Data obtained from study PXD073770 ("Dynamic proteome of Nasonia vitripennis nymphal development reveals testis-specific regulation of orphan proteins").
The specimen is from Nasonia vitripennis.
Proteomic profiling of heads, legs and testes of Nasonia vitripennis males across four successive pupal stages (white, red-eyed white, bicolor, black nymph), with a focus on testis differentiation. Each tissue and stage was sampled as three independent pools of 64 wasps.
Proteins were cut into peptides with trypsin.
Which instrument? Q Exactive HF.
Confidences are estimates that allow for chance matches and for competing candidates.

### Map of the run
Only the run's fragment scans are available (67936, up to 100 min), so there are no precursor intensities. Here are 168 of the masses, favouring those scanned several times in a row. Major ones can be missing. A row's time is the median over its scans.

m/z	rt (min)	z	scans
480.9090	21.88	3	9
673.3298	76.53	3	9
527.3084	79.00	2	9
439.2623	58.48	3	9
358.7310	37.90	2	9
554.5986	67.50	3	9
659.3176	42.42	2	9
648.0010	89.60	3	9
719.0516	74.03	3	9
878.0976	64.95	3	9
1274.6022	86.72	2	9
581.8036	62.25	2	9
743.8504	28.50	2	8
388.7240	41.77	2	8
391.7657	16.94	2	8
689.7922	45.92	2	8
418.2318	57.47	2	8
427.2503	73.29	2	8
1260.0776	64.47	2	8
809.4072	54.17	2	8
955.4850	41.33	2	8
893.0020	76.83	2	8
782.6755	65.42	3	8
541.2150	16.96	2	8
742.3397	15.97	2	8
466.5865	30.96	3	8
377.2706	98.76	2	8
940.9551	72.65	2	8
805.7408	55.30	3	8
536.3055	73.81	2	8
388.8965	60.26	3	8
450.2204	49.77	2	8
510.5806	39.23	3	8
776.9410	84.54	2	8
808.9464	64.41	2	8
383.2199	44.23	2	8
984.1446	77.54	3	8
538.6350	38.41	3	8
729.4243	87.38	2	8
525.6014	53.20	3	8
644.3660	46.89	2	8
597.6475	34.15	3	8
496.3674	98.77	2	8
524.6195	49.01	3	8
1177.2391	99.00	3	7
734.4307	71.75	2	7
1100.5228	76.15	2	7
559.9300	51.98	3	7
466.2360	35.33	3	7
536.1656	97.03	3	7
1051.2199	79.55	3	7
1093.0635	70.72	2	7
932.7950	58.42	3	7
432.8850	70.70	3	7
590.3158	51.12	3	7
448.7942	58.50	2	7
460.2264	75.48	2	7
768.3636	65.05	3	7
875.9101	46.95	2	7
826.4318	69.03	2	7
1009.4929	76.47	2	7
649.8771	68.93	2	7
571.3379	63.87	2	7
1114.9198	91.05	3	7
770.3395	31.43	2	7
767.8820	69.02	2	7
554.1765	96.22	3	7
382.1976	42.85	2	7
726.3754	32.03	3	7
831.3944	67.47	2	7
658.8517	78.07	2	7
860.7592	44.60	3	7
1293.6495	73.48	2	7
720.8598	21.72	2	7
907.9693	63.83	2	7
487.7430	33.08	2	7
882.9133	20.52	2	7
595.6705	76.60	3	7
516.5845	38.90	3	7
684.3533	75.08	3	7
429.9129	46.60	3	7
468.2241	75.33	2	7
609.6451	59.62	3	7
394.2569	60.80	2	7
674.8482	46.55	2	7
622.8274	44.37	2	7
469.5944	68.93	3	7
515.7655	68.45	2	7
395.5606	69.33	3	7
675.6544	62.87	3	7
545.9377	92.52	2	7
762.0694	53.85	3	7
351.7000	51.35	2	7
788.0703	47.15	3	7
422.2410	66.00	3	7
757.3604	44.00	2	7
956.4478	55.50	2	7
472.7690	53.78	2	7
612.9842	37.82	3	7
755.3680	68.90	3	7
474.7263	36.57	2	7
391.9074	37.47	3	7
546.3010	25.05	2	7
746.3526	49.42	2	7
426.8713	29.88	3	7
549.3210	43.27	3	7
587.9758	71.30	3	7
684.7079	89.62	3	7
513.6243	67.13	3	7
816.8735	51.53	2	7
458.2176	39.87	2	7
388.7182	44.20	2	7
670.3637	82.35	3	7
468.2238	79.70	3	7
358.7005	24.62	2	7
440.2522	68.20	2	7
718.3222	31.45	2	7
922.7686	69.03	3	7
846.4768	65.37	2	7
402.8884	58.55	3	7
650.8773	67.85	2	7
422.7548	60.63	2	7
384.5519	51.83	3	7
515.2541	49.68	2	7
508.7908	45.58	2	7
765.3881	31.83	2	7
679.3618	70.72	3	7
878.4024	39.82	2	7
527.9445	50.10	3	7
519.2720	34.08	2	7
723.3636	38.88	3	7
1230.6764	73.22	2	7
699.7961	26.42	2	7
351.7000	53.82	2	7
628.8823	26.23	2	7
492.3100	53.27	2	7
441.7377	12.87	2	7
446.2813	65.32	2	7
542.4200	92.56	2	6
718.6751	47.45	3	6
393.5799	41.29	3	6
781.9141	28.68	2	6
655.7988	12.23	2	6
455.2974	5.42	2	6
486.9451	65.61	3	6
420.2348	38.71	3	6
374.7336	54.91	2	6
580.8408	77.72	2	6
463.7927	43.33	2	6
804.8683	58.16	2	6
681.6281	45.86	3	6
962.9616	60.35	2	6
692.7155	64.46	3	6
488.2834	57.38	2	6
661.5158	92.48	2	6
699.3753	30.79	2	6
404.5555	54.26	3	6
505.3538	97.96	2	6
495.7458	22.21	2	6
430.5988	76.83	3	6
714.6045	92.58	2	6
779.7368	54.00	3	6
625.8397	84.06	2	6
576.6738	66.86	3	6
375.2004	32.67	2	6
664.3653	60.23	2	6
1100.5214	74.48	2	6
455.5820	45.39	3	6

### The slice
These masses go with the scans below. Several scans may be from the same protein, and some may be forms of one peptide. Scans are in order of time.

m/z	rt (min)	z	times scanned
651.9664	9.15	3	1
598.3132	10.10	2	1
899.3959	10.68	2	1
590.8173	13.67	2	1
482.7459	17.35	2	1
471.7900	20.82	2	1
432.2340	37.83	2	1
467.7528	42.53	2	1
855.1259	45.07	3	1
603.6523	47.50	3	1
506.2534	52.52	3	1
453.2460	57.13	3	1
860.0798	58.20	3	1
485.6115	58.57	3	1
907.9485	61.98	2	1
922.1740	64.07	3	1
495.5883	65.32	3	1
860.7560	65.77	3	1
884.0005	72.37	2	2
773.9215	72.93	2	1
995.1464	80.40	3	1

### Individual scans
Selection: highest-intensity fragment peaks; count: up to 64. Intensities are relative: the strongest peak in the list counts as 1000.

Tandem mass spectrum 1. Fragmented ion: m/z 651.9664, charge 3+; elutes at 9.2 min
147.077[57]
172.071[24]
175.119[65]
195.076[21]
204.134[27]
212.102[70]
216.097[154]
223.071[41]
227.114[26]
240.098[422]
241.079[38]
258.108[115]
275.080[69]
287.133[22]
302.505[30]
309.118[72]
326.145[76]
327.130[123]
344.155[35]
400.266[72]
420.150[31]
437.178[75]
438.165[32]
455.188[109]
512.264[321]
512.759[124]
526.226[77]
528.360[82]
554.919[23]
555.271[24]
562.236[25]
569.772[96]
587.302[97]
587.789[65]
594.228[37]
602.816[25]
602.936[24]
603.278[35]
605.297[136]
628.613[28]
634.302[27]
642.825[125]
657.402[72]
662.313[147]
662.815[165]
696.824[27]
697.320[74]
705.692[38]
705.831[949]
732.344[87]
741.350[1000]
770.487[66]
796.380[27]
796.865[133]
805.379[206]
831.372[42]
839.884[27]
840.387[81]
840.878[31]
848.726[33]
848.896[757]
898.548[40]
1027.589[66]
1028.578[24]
Annotation: 175.119 [y1], 512.264 [y10^2], 569.772 [y11^2], 605.297 [y12^2], 662.313 [y13^2], 705.831 [y14^2], 741.350 [y15^2], 805.379 [y16^2], 848.896 [y17^2], 258.108 [b2], 696.824 [y14-H2O^2], 697.320 [y14-NH3^2], 732.344 [y15-H2O^2], 796.380 [y16-H2O^2], 796.865 [y16-NH3^2], 839.884 [y17-H2O^2], 840.387 [y17-NH3^2], 240.098 [b2-H2O], 241.079 [b2-NH3], 327.130 [b3-H2O], 455.188 [b4-H2O], 526.226 [b5-H2O], 216.097 [int QS], 287.133 [int SQA], 326.145 [int QSQ-H2O], 344.155 [int QSQ], 662.815 [y13^2 isotope]
Top hit: EQSQASNADASSSTSATRR 0.99

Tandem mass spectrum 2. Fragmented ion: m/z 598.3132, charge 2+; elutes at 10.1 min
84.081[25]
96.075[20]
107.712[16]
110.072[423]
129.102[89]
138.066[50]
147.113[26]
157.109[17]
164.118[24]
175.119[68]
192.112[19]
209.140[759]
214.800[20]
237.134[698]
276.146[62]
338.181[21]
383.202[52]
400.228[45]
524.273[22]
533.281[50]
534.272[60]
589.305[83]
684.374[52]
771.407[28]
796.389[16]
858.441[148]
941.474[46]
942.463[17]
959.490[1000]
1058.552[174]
Annotation: 175.119 [y1], 400.228 [y3], 684.374 [y6], 771.407 [y7], 858.441 [y8], 959.490 [y9], 1058.552 [y10], 237.134 [b2], 338.181 [b3], 796.389 [b8], 157.109 [y1-H2O], 383.202 [y3-NH3], 941.474 [y9-H2O], 942.463 [y9-NH3], 209.140 [a2], 589.305 [parent-H2O^2], 110.072 [imm(H)]
Top hit: HVTSSGVQPQR 0.99

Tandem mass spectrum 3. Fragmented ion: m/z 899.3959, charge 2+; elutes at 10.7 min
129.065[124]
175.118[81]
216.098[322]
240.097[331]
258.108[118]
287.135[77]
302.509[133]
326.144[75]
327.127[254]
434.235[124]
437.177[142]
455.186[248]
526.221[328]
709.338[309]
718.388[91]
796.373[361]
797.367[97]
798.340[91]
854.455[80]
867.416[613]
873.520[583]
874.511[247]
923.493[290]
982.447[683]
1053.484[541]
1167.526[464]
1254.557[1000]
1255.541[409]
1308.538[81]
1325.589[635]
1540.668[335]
Annotation: 175.118 [y1], 434.235 [y4], 709.338 [y7], 796.373 [y8], 867.416 [y9], 982.447 [y10], 1053.484 [y11], 1167.526 [y12], 1254.557 [y13], 1325.589 [y14], 1540.668 [y16], 258.108 [b2], 240.097 [b2-H2O], 327.127 [b3-H2O], 455.186 [b4-H2O], 526.221 [b5-H2O], 798.340 [b8-H2O], 216.098 [int QS], 287.135 [int SQA]
Top hit: EQSQASNADASSSTSATR 0.99

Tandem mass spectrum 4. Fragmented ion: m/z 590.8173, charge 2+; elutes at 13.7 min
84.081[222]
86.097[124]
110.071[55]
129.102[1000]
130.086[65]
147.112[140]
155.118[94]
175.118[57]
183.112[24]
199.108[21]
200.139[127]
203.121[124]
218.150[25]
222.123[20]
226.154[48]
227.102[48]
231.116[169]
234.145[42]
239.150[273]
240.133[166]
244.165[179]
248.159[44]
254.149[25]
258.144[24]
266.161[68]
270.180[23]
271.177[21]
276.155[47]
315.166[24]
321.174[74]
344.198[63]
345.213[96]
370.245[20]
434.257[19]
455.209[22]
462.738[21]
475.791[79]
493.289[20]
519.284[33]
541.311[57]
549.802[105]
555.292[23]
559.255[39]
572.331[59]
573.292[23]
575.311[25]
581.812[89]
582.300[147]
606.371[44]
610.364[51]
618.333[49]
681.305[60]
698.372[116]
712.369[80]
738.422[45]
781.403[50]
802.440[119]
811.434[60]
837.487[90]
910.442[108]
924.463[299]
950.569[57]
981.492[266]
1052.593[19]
Annotation: 147.112 [y1], 244.165 [y2], 519.284 [y5], 781.403 [y7], 910.442 [y8], 981.492 [y9], 555.292 [y10^2], 200.139 [b2], 271.177 [b3], 129.102 [y1-H2O], 130.086 [y1-NH3], 226.154 [y2-H2O], 183.112 [b2-NH3], 254.149 [b3-NH3], 581.812 [parent-H2O^2], 582.300 [parent-NH3^2], 84.081 [imm(K-NH3)]
Top hit: AKAEYVTSSPK 0.90
Probable second peptide in the scan: VMIVQHKPTK, 2+, precursor 590.85. Ions: 231.116 [b2], 248.159 [y2], 344.198 [b3], 345.213 [y3], 610.364 [y5], 738.422 [y6], 837.487 [y7], 950.569 [y8]

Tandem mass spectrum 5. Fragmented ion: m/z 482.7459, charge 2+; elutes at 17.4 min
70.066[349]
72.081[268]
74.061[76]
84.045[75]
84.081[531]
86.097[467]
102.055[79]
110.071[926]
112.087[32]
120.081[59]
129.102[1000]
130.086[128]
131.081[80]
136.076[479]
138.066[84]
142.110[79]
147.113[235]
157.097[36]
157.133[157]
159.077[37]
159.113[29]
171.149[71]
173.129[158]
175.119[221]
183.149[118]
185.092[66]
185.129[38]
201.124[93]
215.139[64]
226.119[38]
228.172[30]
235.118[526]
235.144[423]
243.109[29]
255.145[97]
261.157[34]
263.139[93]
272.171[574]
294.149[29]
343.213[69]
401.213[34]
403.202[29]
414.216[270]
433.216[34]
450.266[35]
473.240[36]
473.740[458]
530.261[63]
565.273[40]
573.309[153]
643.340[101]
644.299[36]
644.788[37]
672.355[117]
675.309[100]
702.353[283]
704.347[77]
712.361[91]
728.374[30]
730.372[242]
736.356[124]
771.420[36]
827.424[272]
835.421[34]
Annotation: 175.119 [y1], 272.171 [y2], 401.213 [y3], 530.261 [y4], 643.340 [y5], 730.372 [y6], 827.424 [y7], 414.216 [y7^2], 235.118 [b2], 255.145 [y2-NH3], 712.361 [y6-H2O], 675.309 [b6-H2O], 473.740 [parent-H2O^2], 157.097 [int PS-CO], 173.129 [int SL-CO], 185.092 [int PS], 201.124 [int SL], 70.066 [imm(P)], 84.045 [imm(E-H2O)], 86.097 [imm(L/I)], 102.055 [imm(E)], 110.071 [imm(H)], 112.087 [imm(R-NH3)]
Top hit: HPSLEEPR 0.99

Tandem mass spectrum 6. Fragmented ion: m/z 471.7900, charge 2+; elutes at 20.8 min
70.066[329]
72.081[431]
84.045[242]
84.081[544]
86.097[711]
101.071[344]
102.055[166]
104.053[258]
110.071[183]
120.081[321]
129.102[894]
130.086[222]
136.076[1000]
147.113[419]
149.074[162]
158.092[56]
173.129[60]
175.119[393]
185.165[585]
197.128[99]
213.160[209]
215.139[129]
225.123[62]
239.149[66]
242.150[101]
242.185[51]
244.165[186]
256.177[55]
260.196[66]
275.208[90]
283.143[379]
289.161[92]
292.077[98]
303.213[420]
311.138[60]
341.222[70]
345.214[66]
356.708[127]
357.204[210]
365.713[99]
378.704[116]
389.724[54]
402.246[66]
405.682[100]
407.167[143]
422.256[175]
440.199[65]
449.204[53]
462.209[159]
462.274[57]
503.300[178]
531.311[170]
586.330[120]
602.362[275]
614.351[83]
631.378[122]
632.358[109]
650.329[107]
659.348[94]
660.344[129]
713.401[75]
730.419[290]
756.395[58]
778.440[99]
Annotation: 175.119 [y1], 303.213 [y2], 602.362 [y5], 730.419 [y6], 365.713 [y6^2], 422.256 [y7^2], 213.160 [b2], 341.222 [b3], 158.092 [y1-NH3], 356.708 [y6-H2O^2], 357.204 [y6-NH3^2], 185.165 [a2], 72.081 [imm(V)], 84.045 [imm(Q-NH3)], 84.081 [imm(K-NH3)], 86.097 [imm(L/I)], 101.071 [imm(Q)]
Top hit: VLQALDKR 0.98

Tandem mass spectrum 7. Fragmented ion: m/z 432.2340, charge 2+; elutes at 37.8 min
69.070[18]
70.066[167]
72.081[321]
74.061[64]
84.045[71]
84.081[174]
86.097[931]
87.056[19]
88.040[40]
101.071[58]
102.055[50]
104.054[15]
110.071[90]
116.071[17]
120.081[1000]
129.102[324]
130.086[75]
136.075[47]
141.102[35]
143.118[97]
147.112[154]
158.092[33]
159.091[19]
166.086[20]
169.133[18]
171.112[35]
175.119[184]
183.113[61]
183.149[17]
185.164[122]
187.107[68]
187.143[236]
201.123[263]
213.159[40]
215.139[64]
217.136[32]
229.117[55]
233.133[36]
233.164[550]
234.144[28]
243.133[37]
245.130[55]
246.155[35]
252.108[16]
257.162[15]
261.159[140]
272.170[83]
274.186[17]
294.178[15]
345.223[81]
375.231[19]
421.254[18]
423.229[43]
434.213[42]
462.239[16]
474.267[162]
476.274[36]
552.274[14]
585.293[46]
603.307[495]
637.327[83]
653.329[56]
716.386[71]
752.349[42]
Annotation: 175.119 [y1], 274.186 [y2], 345.223 [y3], 474.267 [y4], 603.307 [y5], 716.386 [y6], 261.159 [b2], 158.092 [y1-NH3], 257.162 [y2-NH3], 585.293 [y5-H2O], 233.164 [a2], 423.229 [parent-H2O^2], 143.118 [int AV-CO], 171.112 [int AV], 215.139 [int LE-CO], 243.133 [int LE], 72.081 [imm(V)], 84.045 [imm(E-H2O)], 86.097 [imm(L/I)], 102.055 [imm(E)], 120.081 [imm(F)]
Top hit: FLEEAVR 0.50; FIEEAVR 0.50

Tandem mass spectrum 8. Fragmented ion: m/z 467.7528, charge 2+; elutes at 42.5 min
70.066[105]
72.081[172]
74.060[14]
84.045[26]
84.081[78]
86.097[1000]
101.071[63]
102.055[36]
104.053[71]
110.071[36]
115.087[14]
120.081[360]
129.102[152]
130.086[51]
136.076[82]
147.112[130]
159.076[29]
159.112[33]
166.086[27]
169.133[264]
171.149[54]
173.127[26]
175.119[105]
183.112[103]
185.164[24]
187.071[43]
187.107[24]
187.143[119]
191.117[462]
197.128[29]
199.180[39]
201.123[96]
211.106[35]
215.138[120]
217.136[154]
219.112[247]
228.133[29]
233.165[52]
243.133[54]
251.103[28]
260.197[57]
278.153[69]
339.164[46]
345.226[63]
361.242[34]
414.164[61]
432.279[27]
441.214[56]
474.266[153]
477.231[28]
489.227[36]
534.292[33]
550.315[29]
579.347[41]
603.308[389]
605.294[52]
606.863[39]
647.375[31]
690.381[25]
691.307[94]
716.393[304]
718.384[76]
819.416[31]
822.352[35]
Annotation: 175.119 [y1], 345.226 [y3], 474.266 [y4], 603.308 [y5], 716.393 [y6], 219.112 [b2], 191.117 [a2], 215.138 [int IE-CO], 243.133 [int IE], 72.081 [imm(V)], 84.045 [imm(E-H2O)], 86.097 [imm(L/I)], 102.055 [imm(E)], 120.081 [imm(F)]
Top hit: AFIEEAVR 0.99

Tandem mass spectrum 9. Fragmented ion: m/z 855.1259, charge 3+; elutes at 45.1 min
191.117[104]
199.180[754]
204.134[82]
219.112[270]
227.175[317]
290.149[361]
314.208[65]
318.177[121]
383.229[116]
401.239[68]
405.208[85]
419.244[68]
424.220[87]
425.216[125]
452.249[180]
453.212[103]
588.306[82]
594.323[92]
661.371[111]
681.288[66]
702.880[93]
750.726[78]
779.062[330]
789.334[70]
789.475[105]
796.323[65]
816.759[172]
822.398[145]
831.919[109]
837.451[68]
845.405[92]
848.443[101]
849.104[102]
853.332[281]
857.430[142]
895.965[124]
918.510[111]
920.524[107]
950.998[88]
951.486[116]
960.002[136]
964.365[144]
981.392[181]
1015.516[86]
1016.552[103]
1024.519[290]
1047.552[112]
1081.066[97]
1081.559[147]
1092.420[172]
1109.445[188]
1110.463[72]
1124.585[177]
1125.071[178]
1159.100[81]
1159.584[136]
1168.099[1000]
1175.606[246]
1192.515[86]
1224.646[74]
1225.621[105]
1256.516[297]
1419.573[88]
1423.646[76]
Annotation: 1024.519 [y17^2], 1081.066 [y18^2], 1124.585 [y19^2], 1168.099 [y20^2], 779.062 [y20^3], 1224.646 [y21^2], 816.759 [y21^3], 227.175 [b2], 314.208 [b3], 401.239 [b4], 1225.621 [b11], 1015.516 [y17-H2O^2], 1159.100 [y20-H2O^2], 1159.584 [y20-NH3^2], 383.229 [b4-H2O], 199.180 [a2], 848.443 [parent-H2O^3], 1081.559 [y18^2 isotope]
Top hit: IISSLLQHMDSLIM[+15.9949]TSSIKHYK via the M+2 peak 0.85

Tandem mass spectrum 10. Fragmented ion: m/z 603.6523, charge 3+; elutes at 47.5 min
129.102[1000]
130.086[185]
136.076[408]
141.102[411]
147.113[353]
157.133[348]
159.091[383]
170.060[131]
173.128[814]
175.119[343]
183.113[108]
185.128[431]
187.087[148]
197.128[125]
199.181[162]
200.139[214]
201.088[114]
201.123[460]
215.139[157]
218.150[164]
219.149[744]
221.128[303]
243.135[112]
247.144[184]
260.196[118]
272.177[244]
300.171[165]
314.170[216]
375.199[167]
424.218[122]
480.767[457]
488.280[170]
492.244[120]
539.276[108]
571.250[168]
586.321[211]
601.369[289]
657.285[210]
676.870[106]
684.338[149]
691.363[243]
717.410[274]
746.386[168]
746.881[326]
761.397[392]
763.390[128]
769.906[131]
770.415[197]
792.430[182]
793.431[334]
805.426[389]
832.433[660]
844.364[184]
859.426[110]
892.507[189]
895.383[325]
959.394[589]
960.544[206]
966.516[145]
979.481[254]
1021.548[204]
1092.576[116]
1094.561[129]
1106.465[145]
Annotation: 175.119 [y1], 375.199 [y3], 488.280 [y4], 601.369 [y5], 966.516 [y8], 1094.561 [y9], 691.363 [y12^2], 300.171 [b2], 539.276 [y9-NH3^2], 746.386 [y13-H2O^2], 746.881 [y13-NH3^2], 272.177 [a2], 159.091 [imm(W)]
Top hit: IWQSSLQNNHIIAER 0.99

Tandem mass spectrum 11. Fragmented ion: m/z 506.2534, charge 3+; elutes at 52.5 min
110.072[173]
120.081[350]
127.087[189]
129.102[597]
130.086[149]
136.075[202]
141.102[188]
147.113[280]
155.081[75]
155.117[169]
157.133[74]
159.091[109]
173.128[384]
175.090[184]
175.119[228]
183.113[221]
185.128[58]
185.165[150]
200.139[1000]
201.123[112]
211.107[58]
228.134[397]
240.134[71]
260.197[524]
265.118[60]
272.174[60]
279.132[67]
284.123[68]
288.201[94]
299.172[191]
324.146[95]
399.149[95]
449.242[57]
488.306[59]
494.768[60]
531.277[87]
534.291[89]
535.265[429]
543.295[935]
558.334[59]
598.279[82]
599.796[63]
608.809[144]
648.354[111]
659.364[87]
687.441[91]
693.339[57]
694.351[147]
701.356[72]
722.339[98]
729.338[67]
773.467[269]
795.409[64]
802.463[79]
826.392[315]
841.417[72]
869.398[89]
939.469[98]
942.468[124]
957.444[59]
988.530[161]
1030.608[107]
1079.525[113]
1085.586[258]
Annotation: 175.119 [y1], 535.265 [y5], 648.354 [y6], 795.409 [y7], 608.809 [y11^2], 722.339 [b6], 869.398 [b7], 693.339 [y12-NH3^2], 110.072 [imm(H)], 120.081 [imm(F)], 159.091 [imm(W)]
Top hit: NWQHGVFIGATMR 0.90
Probable second peptide in the scan: NLAMPGEDAKLDLK, 3+, precursor 505.60. Ions: 147.113 [y1], 228.134 [b2], 260.197 [y2], 299.172 [b3], 488.306 [y4], 687.441 [y6], 802.463 [y7], 988.530 [y9], 1085.586 [y10]

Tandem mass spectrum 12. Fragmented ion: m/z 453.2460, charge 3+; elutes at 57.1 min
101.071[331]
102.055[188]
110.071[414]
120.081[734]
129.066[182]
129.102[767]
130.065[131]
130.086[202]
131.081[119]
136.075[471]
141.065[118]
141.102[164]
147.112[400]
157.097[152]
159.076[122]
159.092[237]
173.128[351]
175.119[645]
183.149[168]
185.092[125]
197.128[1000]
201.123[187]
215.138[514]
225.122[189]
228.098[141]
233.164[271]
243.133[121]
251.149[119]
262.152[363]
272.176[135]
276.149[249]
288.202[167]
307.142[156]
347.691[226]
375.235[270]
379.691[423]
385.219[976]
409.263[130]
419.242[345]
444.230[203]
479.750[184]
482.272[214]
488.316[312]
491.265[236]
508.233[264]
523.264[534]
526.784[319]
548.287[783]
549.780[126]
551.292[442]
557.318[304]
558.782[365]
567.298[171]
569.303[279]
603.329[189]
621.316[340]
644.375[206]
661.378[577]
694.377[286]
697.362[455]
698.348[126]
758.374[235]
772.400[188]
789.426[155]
Annotation: 175.119 [y1], 288.202 [y2], 419.242 [y3], 548.287 [y4], 789.426 [y6], 385.219 [b3], 482.272 [b4], 569.303 [b5], 697.362 [b6], 772.400 [y6-NH3], 551.292 [b5-H2O], 276.149 [b5-H2O^2], 101.071 [imm(Q)], 102.055 [imm(E)]
Top hit: RLDPSQLEMLR 0.99

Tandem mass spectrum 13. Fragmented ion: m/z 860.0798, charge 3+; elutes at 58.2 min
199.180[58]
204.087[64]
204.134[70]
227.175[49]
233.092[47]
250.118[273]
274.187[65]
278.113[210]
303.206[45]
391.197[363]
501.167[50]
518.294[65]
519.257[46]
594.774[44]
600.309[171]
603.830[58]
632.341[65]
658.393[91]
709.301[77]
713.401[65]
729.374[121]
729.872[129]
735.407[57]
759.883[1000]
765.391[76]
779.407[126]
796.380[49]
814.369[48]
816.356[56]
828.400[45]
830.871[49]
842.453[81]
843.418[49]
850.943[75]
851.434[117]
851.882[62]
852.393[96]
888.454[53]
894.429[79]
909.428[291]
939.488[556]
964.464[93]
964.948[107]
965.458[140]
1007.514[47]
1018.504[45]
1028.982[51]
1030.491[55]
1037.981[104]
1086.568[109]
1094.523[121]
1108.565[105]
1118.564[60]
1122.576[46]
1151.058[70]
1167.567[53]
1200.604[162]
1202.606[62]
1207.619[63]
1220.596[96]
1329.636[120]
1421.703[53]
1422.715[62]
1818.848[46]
Annotation: 204.134 [y2], 303.206 [y3], 765.391 [y7], 894.429 [y8], 1007.514 [y9], 1108.565 [y10], 1207.619 [y11], 796.380 [y14^2], 909.428 [y16^2], 1037.981 [y18^2], 1094.523 [y19^2], 1151.058 [y20^2], 278.113 [b2], 391.197 [b3], 852.393 [y15-NH3^2], 964.464 [y17-H2O^2], 964.948 [y17-NH3^2], 1028.982 [y18-H2O^2], 250.118 [a2], 965.458 [y17-NH3^2 isotope]
Top hit: NYLIEQPEC[+57.0215]SHVTLEGQNYVGK 0.99

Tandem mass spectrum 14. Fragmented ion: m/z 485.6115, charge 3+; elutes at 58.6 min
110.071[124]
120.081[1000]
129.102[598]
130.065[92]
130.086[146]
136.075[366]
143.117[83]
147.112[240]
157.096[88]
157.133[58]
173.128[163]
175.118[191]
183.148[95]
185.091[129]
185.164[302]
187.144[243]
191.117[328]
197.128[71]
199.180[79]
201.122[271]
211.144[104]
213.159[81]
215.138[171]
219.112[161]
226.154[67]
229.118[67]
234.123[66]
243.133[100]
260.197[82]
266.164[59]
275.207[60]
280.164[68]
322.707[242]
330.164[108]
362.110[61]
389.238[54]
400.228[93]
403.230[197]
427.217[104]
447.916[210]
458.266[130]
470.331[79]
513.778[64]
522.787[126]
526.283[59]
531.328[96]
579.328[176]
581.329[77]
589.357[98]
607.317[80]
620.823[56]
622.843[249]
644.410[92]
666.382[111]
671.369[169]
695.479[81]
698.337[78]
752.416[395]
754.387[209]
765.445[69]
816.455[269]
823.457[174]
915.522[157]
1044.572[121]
Annotation: 175.118 [y1], 403.230 [y3], 531.328 [y4], 266.164 [y4^2], 644.410 [y5], 322.707 [y5^2], 816.455 [y7], 915.522 [y8], 458.266 [y8^2], 1044.572 [y9], 522.787 [y9^2], 579.328 [y10^2], 622.843 [y11^2], 671.369 [y12^2], 447.916 [y12^3], 211.144 [b2], 513.778 [y9-H2O^2], 280.164 [b3-H2O], 183.148 [a2], 330.164 [int SLE], 427.217 [int PSLE], 526.283 [int PSLEV]
Top hit: IPSLEVGDLKVER 0.99
Probable second peptide in the scan: FAYSLLEK, 2+, precursor 485.77. Ions: 147.112 [y1], 219.112 [b2], 389.238 [y3], 589.357 [y5], 752.416 [y6], 823.457 [y7]

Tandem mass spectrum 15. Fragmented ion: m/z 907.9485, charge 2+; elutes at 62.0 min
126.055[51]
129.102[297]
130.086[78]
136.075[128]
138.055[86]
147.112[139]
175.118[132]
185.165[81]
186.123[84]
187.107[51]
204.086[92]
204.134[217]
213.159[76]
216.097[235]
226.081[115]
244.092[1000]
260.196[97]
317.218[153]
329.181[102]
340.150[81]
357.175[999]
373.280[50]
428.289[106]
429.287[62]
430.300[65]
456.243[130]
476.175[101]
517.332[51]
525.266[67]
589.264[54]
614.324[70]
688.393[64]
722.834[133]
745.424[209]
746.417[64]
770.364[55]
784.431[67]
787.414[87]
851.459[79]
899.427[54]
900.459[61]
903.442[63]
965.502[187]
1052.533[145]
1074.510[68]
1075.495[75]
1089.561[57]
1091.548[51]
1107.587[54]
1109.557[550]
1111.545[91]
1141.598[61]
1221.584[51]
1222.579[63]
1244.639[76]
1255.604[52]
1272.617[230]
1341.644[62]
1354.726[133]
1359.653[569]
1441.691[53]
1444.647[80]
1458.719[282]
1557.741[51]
Annotation: 147.112 [y1], 204.134 [y2], 317.218 [y3], 430.300 [y4], 517.332 [y5], 688.393 [y7], 745.424 [y8], 965.502 [y10], 1052.533 [y11], 1109.557 [y12], 1272.617 [y13], 1359.653 [y14], 1458.719 [y15], 244.092 [b2], 357.175 [b3], 456.243 [b4], 129.102 [y1-H2O], 130.086 [y1-NH3], 186.123 [y2-H2O], 187.107 [y2-NH3], 1091.548 [y12-H2O], 1341.644 [y14-H2O], 1441.691 [y15-NH3], 226.081 [b2-H2O], 340.150 [b3-NH3], 525.266 [b5-H2O], 216.097 [a2], 329.181 [a3], 899.427 [parent-NH3^2], 185.165 [int IV-CO], 213.159 [int IV], 136.075 [imm(Y)]
Top hit: NEIVSYGSGYGGNSLLGK 0.99

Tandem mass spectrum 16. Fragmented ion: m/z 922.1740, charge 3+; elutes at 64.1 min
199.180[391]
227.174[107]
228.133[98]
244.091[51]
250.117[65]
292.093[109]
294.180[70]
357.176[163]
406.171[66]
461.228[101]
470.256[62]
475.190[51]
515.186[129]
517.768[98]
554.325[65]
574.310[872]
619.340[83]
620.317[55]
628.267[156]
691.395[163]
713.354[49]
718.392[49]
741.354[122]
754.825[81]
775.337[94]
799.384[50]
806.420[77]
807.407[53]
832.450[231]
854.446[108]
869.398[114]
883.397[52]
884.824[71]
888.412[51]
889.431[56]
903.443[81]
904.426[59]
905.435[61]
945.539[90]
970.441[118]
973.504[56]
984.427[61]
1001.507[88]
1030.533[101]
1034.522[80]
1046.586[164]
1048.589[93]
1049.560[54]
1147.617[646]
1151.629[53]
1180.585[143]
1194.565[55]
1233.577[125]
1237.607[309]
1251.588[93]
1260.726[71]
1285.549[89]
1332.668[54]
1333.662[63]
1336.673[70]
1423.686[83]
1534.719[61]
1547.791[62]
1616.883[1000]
Annotation: 619.340 [y10^2], 1034.522 [b9], 517.768 [b9^2], 1147.617 [b10], 574.310 [b10^2]
Top hit: TLTLM[+15.9949]SRTNIIQHLC[+57.0215]RFSILSNK via the M+2 peak 0.25

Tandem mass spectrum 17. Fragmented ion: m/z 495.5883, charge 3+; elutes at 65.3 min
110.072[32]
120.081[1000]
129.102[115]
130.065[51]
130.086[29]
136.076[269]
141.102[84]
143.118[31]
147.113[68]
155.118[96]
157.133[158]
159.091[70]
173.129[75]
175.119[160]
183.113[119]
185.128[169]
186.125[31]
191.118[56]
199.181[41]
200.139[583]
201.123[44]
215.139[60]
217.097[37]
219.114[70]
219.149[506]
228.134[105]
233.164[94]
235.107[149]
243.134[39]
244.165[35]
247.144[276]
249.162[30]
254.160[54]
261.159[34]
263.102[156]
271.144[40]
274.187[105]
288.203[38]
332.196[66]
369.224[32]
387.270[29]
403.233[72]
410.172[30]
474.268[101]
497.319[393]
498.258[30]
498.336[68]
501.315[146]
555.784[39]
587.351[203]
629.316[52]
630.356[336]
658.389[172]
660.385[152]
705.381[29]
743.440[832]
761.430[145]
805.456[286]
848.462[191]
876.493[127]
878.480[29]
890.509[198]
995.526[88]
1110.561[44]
Annotation: 147.113 [y1], 244.165 [y2], 497.319 [y4], 249.162 [y4^2], 660.385 [y5], 761.430 [y6], 848.462 [y7], 995.526 [y8], 1110.561 [y9], 555.784 [y9^2], 629.316 [y10^2], 228.134 [b2], 129.102 [y1-H2O], 130.086 [y1-NH3], 200.139 [a2], 410.172 [int FDF], 120.081 [imm(F)], 136.076 [imm(Y)]
Top hit: NIFDFSTYPRPK 0.99
Probable second peptide in the scan: IAFALAEVR, 2+, precursor 495.29. Ions: 175.119 [y1], 185.128 [b2], 274.187 [y2], 332.196 [b3], 403.233 [b4], 474.268 [y4], 587.351 [b6], 658.389 [y6], 805.456 [y7], 876.493 [y8]

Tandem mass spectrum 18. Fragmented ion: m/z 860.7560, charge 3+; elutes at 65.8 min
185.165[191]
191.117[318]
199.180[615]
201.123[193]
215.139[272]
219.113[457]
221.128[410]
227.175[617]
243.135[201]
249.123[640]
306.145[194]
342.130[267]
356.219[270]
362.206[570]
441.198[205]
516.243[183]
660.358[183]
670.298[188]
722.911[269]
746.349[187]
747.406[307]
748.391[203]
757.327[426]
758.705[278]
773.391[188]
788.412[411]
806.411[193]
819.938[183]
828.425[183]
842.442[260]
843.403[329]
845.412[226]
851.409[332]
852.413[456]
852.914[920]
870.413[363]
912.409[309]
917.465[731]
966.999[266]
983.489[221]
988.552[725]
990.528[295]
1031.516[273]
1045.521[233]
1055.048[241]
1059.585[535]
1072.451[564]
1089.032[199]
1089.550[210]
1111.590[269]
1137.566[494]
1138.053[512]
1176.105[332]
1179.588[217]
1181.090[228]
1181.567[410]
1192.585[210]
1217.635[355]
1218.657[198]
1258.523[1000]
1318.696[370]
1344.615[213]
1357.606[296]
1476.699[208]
Annotation: 660.358 [y5], 747.406 [y6], 988.552 [y9], 1059.585 [y10], 1217.635 [y12], 1318.696 [y13], 788.412 [y16^2], 917.465 [y18^2], 966.999 [y19^2], 1031.516 [y20^2], 1089.032 [y21^2], 1137.566 [y22^2], 758.705 [y22^3], 1181.090 [y23^2], 219.113 [b2], 306.145 [b3], 746.349 [b7], 1344.615 [b13-H2O], 191.117 [a2], 342.130 [int PDE], 441.198 [int PDEV]
Top hit: FASPDEVEETGVTSAAGALSEEKVR via the M+1 peak 0.99

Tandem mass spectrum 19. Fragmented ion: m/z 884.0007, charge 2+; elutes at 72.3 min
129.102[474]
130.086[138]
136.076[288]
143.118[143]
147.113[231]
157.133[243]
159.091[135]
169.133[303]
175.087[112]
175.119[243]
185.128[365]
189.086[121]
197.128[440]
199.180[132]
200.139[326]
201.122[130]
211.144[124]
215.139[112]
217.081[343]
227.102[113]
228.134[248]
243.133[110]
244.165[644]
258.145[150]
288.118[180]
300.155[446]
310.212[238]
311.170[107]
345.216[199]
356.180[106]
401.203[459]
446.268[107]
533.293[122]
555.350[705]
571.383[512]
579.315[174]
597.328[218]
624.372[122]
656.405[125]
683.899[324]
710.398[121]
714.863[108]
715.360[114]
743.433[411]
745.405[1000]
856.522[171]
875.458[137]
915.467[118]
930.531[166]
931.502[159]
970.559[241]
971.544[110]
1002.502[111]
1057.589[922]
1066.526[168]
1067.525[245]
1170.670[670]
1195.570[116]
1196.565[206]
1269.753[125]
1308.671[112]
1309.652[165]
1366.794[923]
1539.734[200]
Annotation: 147.113 [y1], 244.165 [y2], 345.216 [y3], 555.350 [y5], 656.405 [y6], 743.433 [y7], 856.522 [y8], 970.559 [y9], 1057.589 [y10], 1170.670 [y11], 1269.753 [y12], 1366.794 [y13], 683.899 [y13^2], 185.128 [b2], 300.155 [b3], 401.203 [b4], 597.328 [b6], 710.398 [b7], 129.102 [y1-H2O], 130.086 [y1-NH3], 579.315 [b6-H2O], 157.133 [a2], 169.133 [int PV-CO], 189.086 [int ST], 197.128 [int PV], 200.139 [int NI-CO], 201.122 [int IS], 211.144 [int PL], 215.139 [int LT], 217.081 [int DT], 228.134 [int NI], 288.118 [int ADT], 310.212 [int PVI], 624.372 [int PVISNI]
Top hit: IADTPVISNISTPLTPK 0.99

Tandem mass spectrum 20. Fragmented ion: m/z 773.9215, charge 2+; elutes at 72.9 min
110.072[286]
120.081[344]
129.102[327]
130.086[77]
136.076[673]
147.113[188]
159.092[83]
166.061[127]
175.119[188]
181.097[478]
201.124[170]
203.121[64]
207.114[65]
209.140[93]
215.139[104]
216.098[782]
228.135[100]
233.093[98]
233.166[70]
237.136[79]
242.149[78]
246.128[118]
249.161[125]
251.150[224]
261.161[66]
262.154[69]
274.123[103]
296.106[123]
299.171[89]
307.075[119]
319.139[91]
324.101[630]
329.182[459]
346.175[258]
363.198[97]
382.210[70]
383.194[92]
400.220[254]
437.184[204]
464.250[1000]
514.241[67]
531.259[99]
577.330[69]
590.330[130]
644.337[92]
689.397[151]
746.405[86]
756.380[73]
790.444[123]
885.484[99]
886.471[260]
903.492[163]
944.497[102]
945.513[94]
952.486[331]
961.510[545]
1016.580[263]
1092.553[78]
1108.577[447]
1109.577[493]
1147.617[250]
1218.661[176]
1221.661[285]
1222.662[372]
Annotation: 147.113 [y1], 464.250 [y4], 577.330 [y5], 903.492 [y8], 1016.580 [y9], 1147.617 [y10], 1218.661 [y11], 216.098 [b2], 329.182 [b3], 400.220 [b4], 531.259 [b5], 644.337 [b6], 129.102 [y1-H2O], 130.086 [y1-NH3], 885.484 [y8-H2O], 886.471 [y8-NH3], 382.210 [b4-H2O], 383.194 [b4-NH3], 952.486 [b9-H2O], 215.139 [int TL], 228.135 [int NL], 242.149 [int LQ], 299.171 [int NLA], 136.076 [imm(Y)]
Top hit: TNLAMLQPTLPGYK 0.99

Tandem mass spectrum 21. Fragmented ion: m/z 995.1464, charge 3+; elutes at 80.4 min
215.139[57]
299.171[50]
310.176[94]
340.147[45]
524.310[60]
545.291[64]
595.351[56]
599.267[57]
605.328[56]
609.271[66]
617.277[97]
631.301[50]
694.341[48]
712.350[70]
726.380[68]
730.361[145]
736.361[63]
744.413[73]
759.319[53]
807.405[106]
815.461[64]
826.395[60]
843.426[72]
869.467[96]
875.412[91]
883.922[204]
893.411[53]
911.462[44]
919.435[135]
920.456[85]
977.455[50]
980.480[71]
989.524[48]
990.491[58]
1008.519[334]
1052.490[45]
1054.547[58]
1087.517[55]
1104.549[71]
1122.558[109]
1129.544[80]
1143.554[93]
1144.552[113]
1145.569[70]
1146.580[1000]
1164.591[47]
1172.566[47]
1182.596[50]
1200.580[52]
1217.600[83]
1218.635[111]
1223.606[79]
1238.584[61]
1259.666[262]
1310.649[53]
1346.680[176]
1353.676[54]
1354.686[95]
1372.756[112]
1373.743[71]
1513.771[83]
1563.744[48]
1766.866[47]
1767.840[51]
Annotation: 310.176 [y2], 524.310 [y4], 595.351 [y5], 726.380 [y6], 911.462 [y8], 1008.519 [y9], 1122.558 [y10], 1223.606 [y11], 1310.649 [y12], 1766.866 [y17], 883.922 [y17^2], 919.435 [y18^2], 1144.552 [y22^2], 299.171 [b3], 1146.580 [b11], 1217.600 [b12], 990.491 [y9-H2O], 1104.549 [y10-H2O], 826.395 [y16-H2O^2], 875.412 [y17-NH3^2], 1129.544 [b11-NH3], 1200.580 [b12-NH3], 1353.676 [b14-H2O], 215.139 [int TI]
Top hit: AINPENGFFGVAPGTSNSTNPNAMATIYK 0.90

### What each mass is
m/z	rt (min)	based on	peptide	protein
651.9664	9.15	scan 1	EQSQASNADASSSTSATRR	Uncharacterized protein (A0A7M7PYU6)
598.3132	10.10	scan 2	HVTSSGVQPQR	Uncharacterized protein (A0A7M7PYU6)
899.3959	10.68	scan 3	EQSQASNADASSSTSATR	Uncharacterized protein (A0A7M7PYU6)
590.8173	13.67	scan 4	AKAEYVTSSPK	Uncharacterized protein (A0A7M7PYU6)
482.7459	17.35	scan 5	HPSLEEPR	Uncharacterized protein (A0A7M7PYU6)
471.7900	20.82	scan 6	VLQALDKR	Phosphoenolpyruvate carboxykinase [GTP] (A0A7M7G288)
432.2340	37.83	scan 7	FLEEAVR (I or L uncertain)	Phosphoenolpyruvate carboxykinase [GTP] (A0A7M7G288)
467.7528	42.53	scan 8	AFIEEAVR	Phosphoenolpyruvate carboxykinase [GTP] (A0A7M7G288)
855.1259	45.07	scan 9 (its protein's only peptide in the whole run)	IISSLLQHMDSLIM[+15.9949]TSSIKHYK via the M+2 peak	Uncharacterized protein (A0A7M7HAP1) (rests on one peptide)
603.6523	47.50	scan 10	IWQSSLQNNHIIAER	LDLR chaperone MESD (A0A7M7G836)
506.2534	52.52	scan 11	NWQHGVFIGATMR	Phosphoenolpyruvate carboxykinase [GTP] (A0A7M7G288)
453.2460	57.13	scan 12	RLDPSQLEMLR	Uncharacterized protein (A0A7M7PYU6)
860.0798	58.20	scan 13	NYLIEQPEC[+57.0215]SHVTLEGQNYVGK	LDLR chaperone MESD (A0A7M7G836)
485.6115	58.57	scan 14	IPSLEVGDLKVER	Uncharacterized protein (A0A7M7PYU6)
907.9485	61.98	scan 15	NEIVSYGSGYGGNSLLGK	Phosphoenolpyruvate carboxykinase [GTP] (A0A7M7G288)
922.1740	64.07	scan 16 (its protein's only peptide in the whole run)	TLTLM[+15.9949]SRTNIIQHLC[+57.0215]RFSILSNK via the M+2 peak (only a guess)	Uncharacterized protein (A0A7M7HAP1), if the peptide is right (rests on one peptide)
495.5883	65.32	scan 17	NIFDFSTYPRPK	Uncharacterized protein (A0A7M7PYU6)
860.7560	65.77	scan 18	FASPDEVEETGVTSAAGALSEEKVR via the M+1 peak	Uncharacterized protein (A0A7M7PYU6)
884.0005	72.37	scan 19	IADTPVISNISTPLTPK	Phosphoenolpyruvate carboxykinase [GTP] (A0A7M7G288)
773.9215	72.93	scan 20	TNLAMLQPTLPGYK	Phosphoenolpyruvate carboxykinase [GTP] (A0A7M7G288)
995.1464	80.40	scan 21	AINPENGFFGVAPGTSNSTNPNAMATIYK	Phosphoenolpyruvate carboxykinase [GTP] (A0A7M7G288)

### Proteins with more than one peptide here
- Scans 1, 2, 3, 4, 5, 12, 14, 17 and 18: 9 peptides of Uncharacterized protein (A0A7M7PYU6). These scans cover residues 377-407, 415-425, 479-486, 1205-1215, 1227-1239, 1495-1505 and 1640-1664 of its 1704 residues.
- Scans 6, 7, 8, 11, 15, 19, 20 and 21: 8 peptides of Phosphoenolpyruvate carboxykinase [GTP] (100115526, A0A7M7G288). These scans cover residues 112-128, 131-138, 283-290, 330-347, 395-408, 429-457 and 553-565 of its 726 residues.
- Scans 10 and 13: 2 peptides of LDLR chaperone MESD (100115873, A0A7M7G836). These scans cover residues 123-137 and 160-181 of its 205 residues.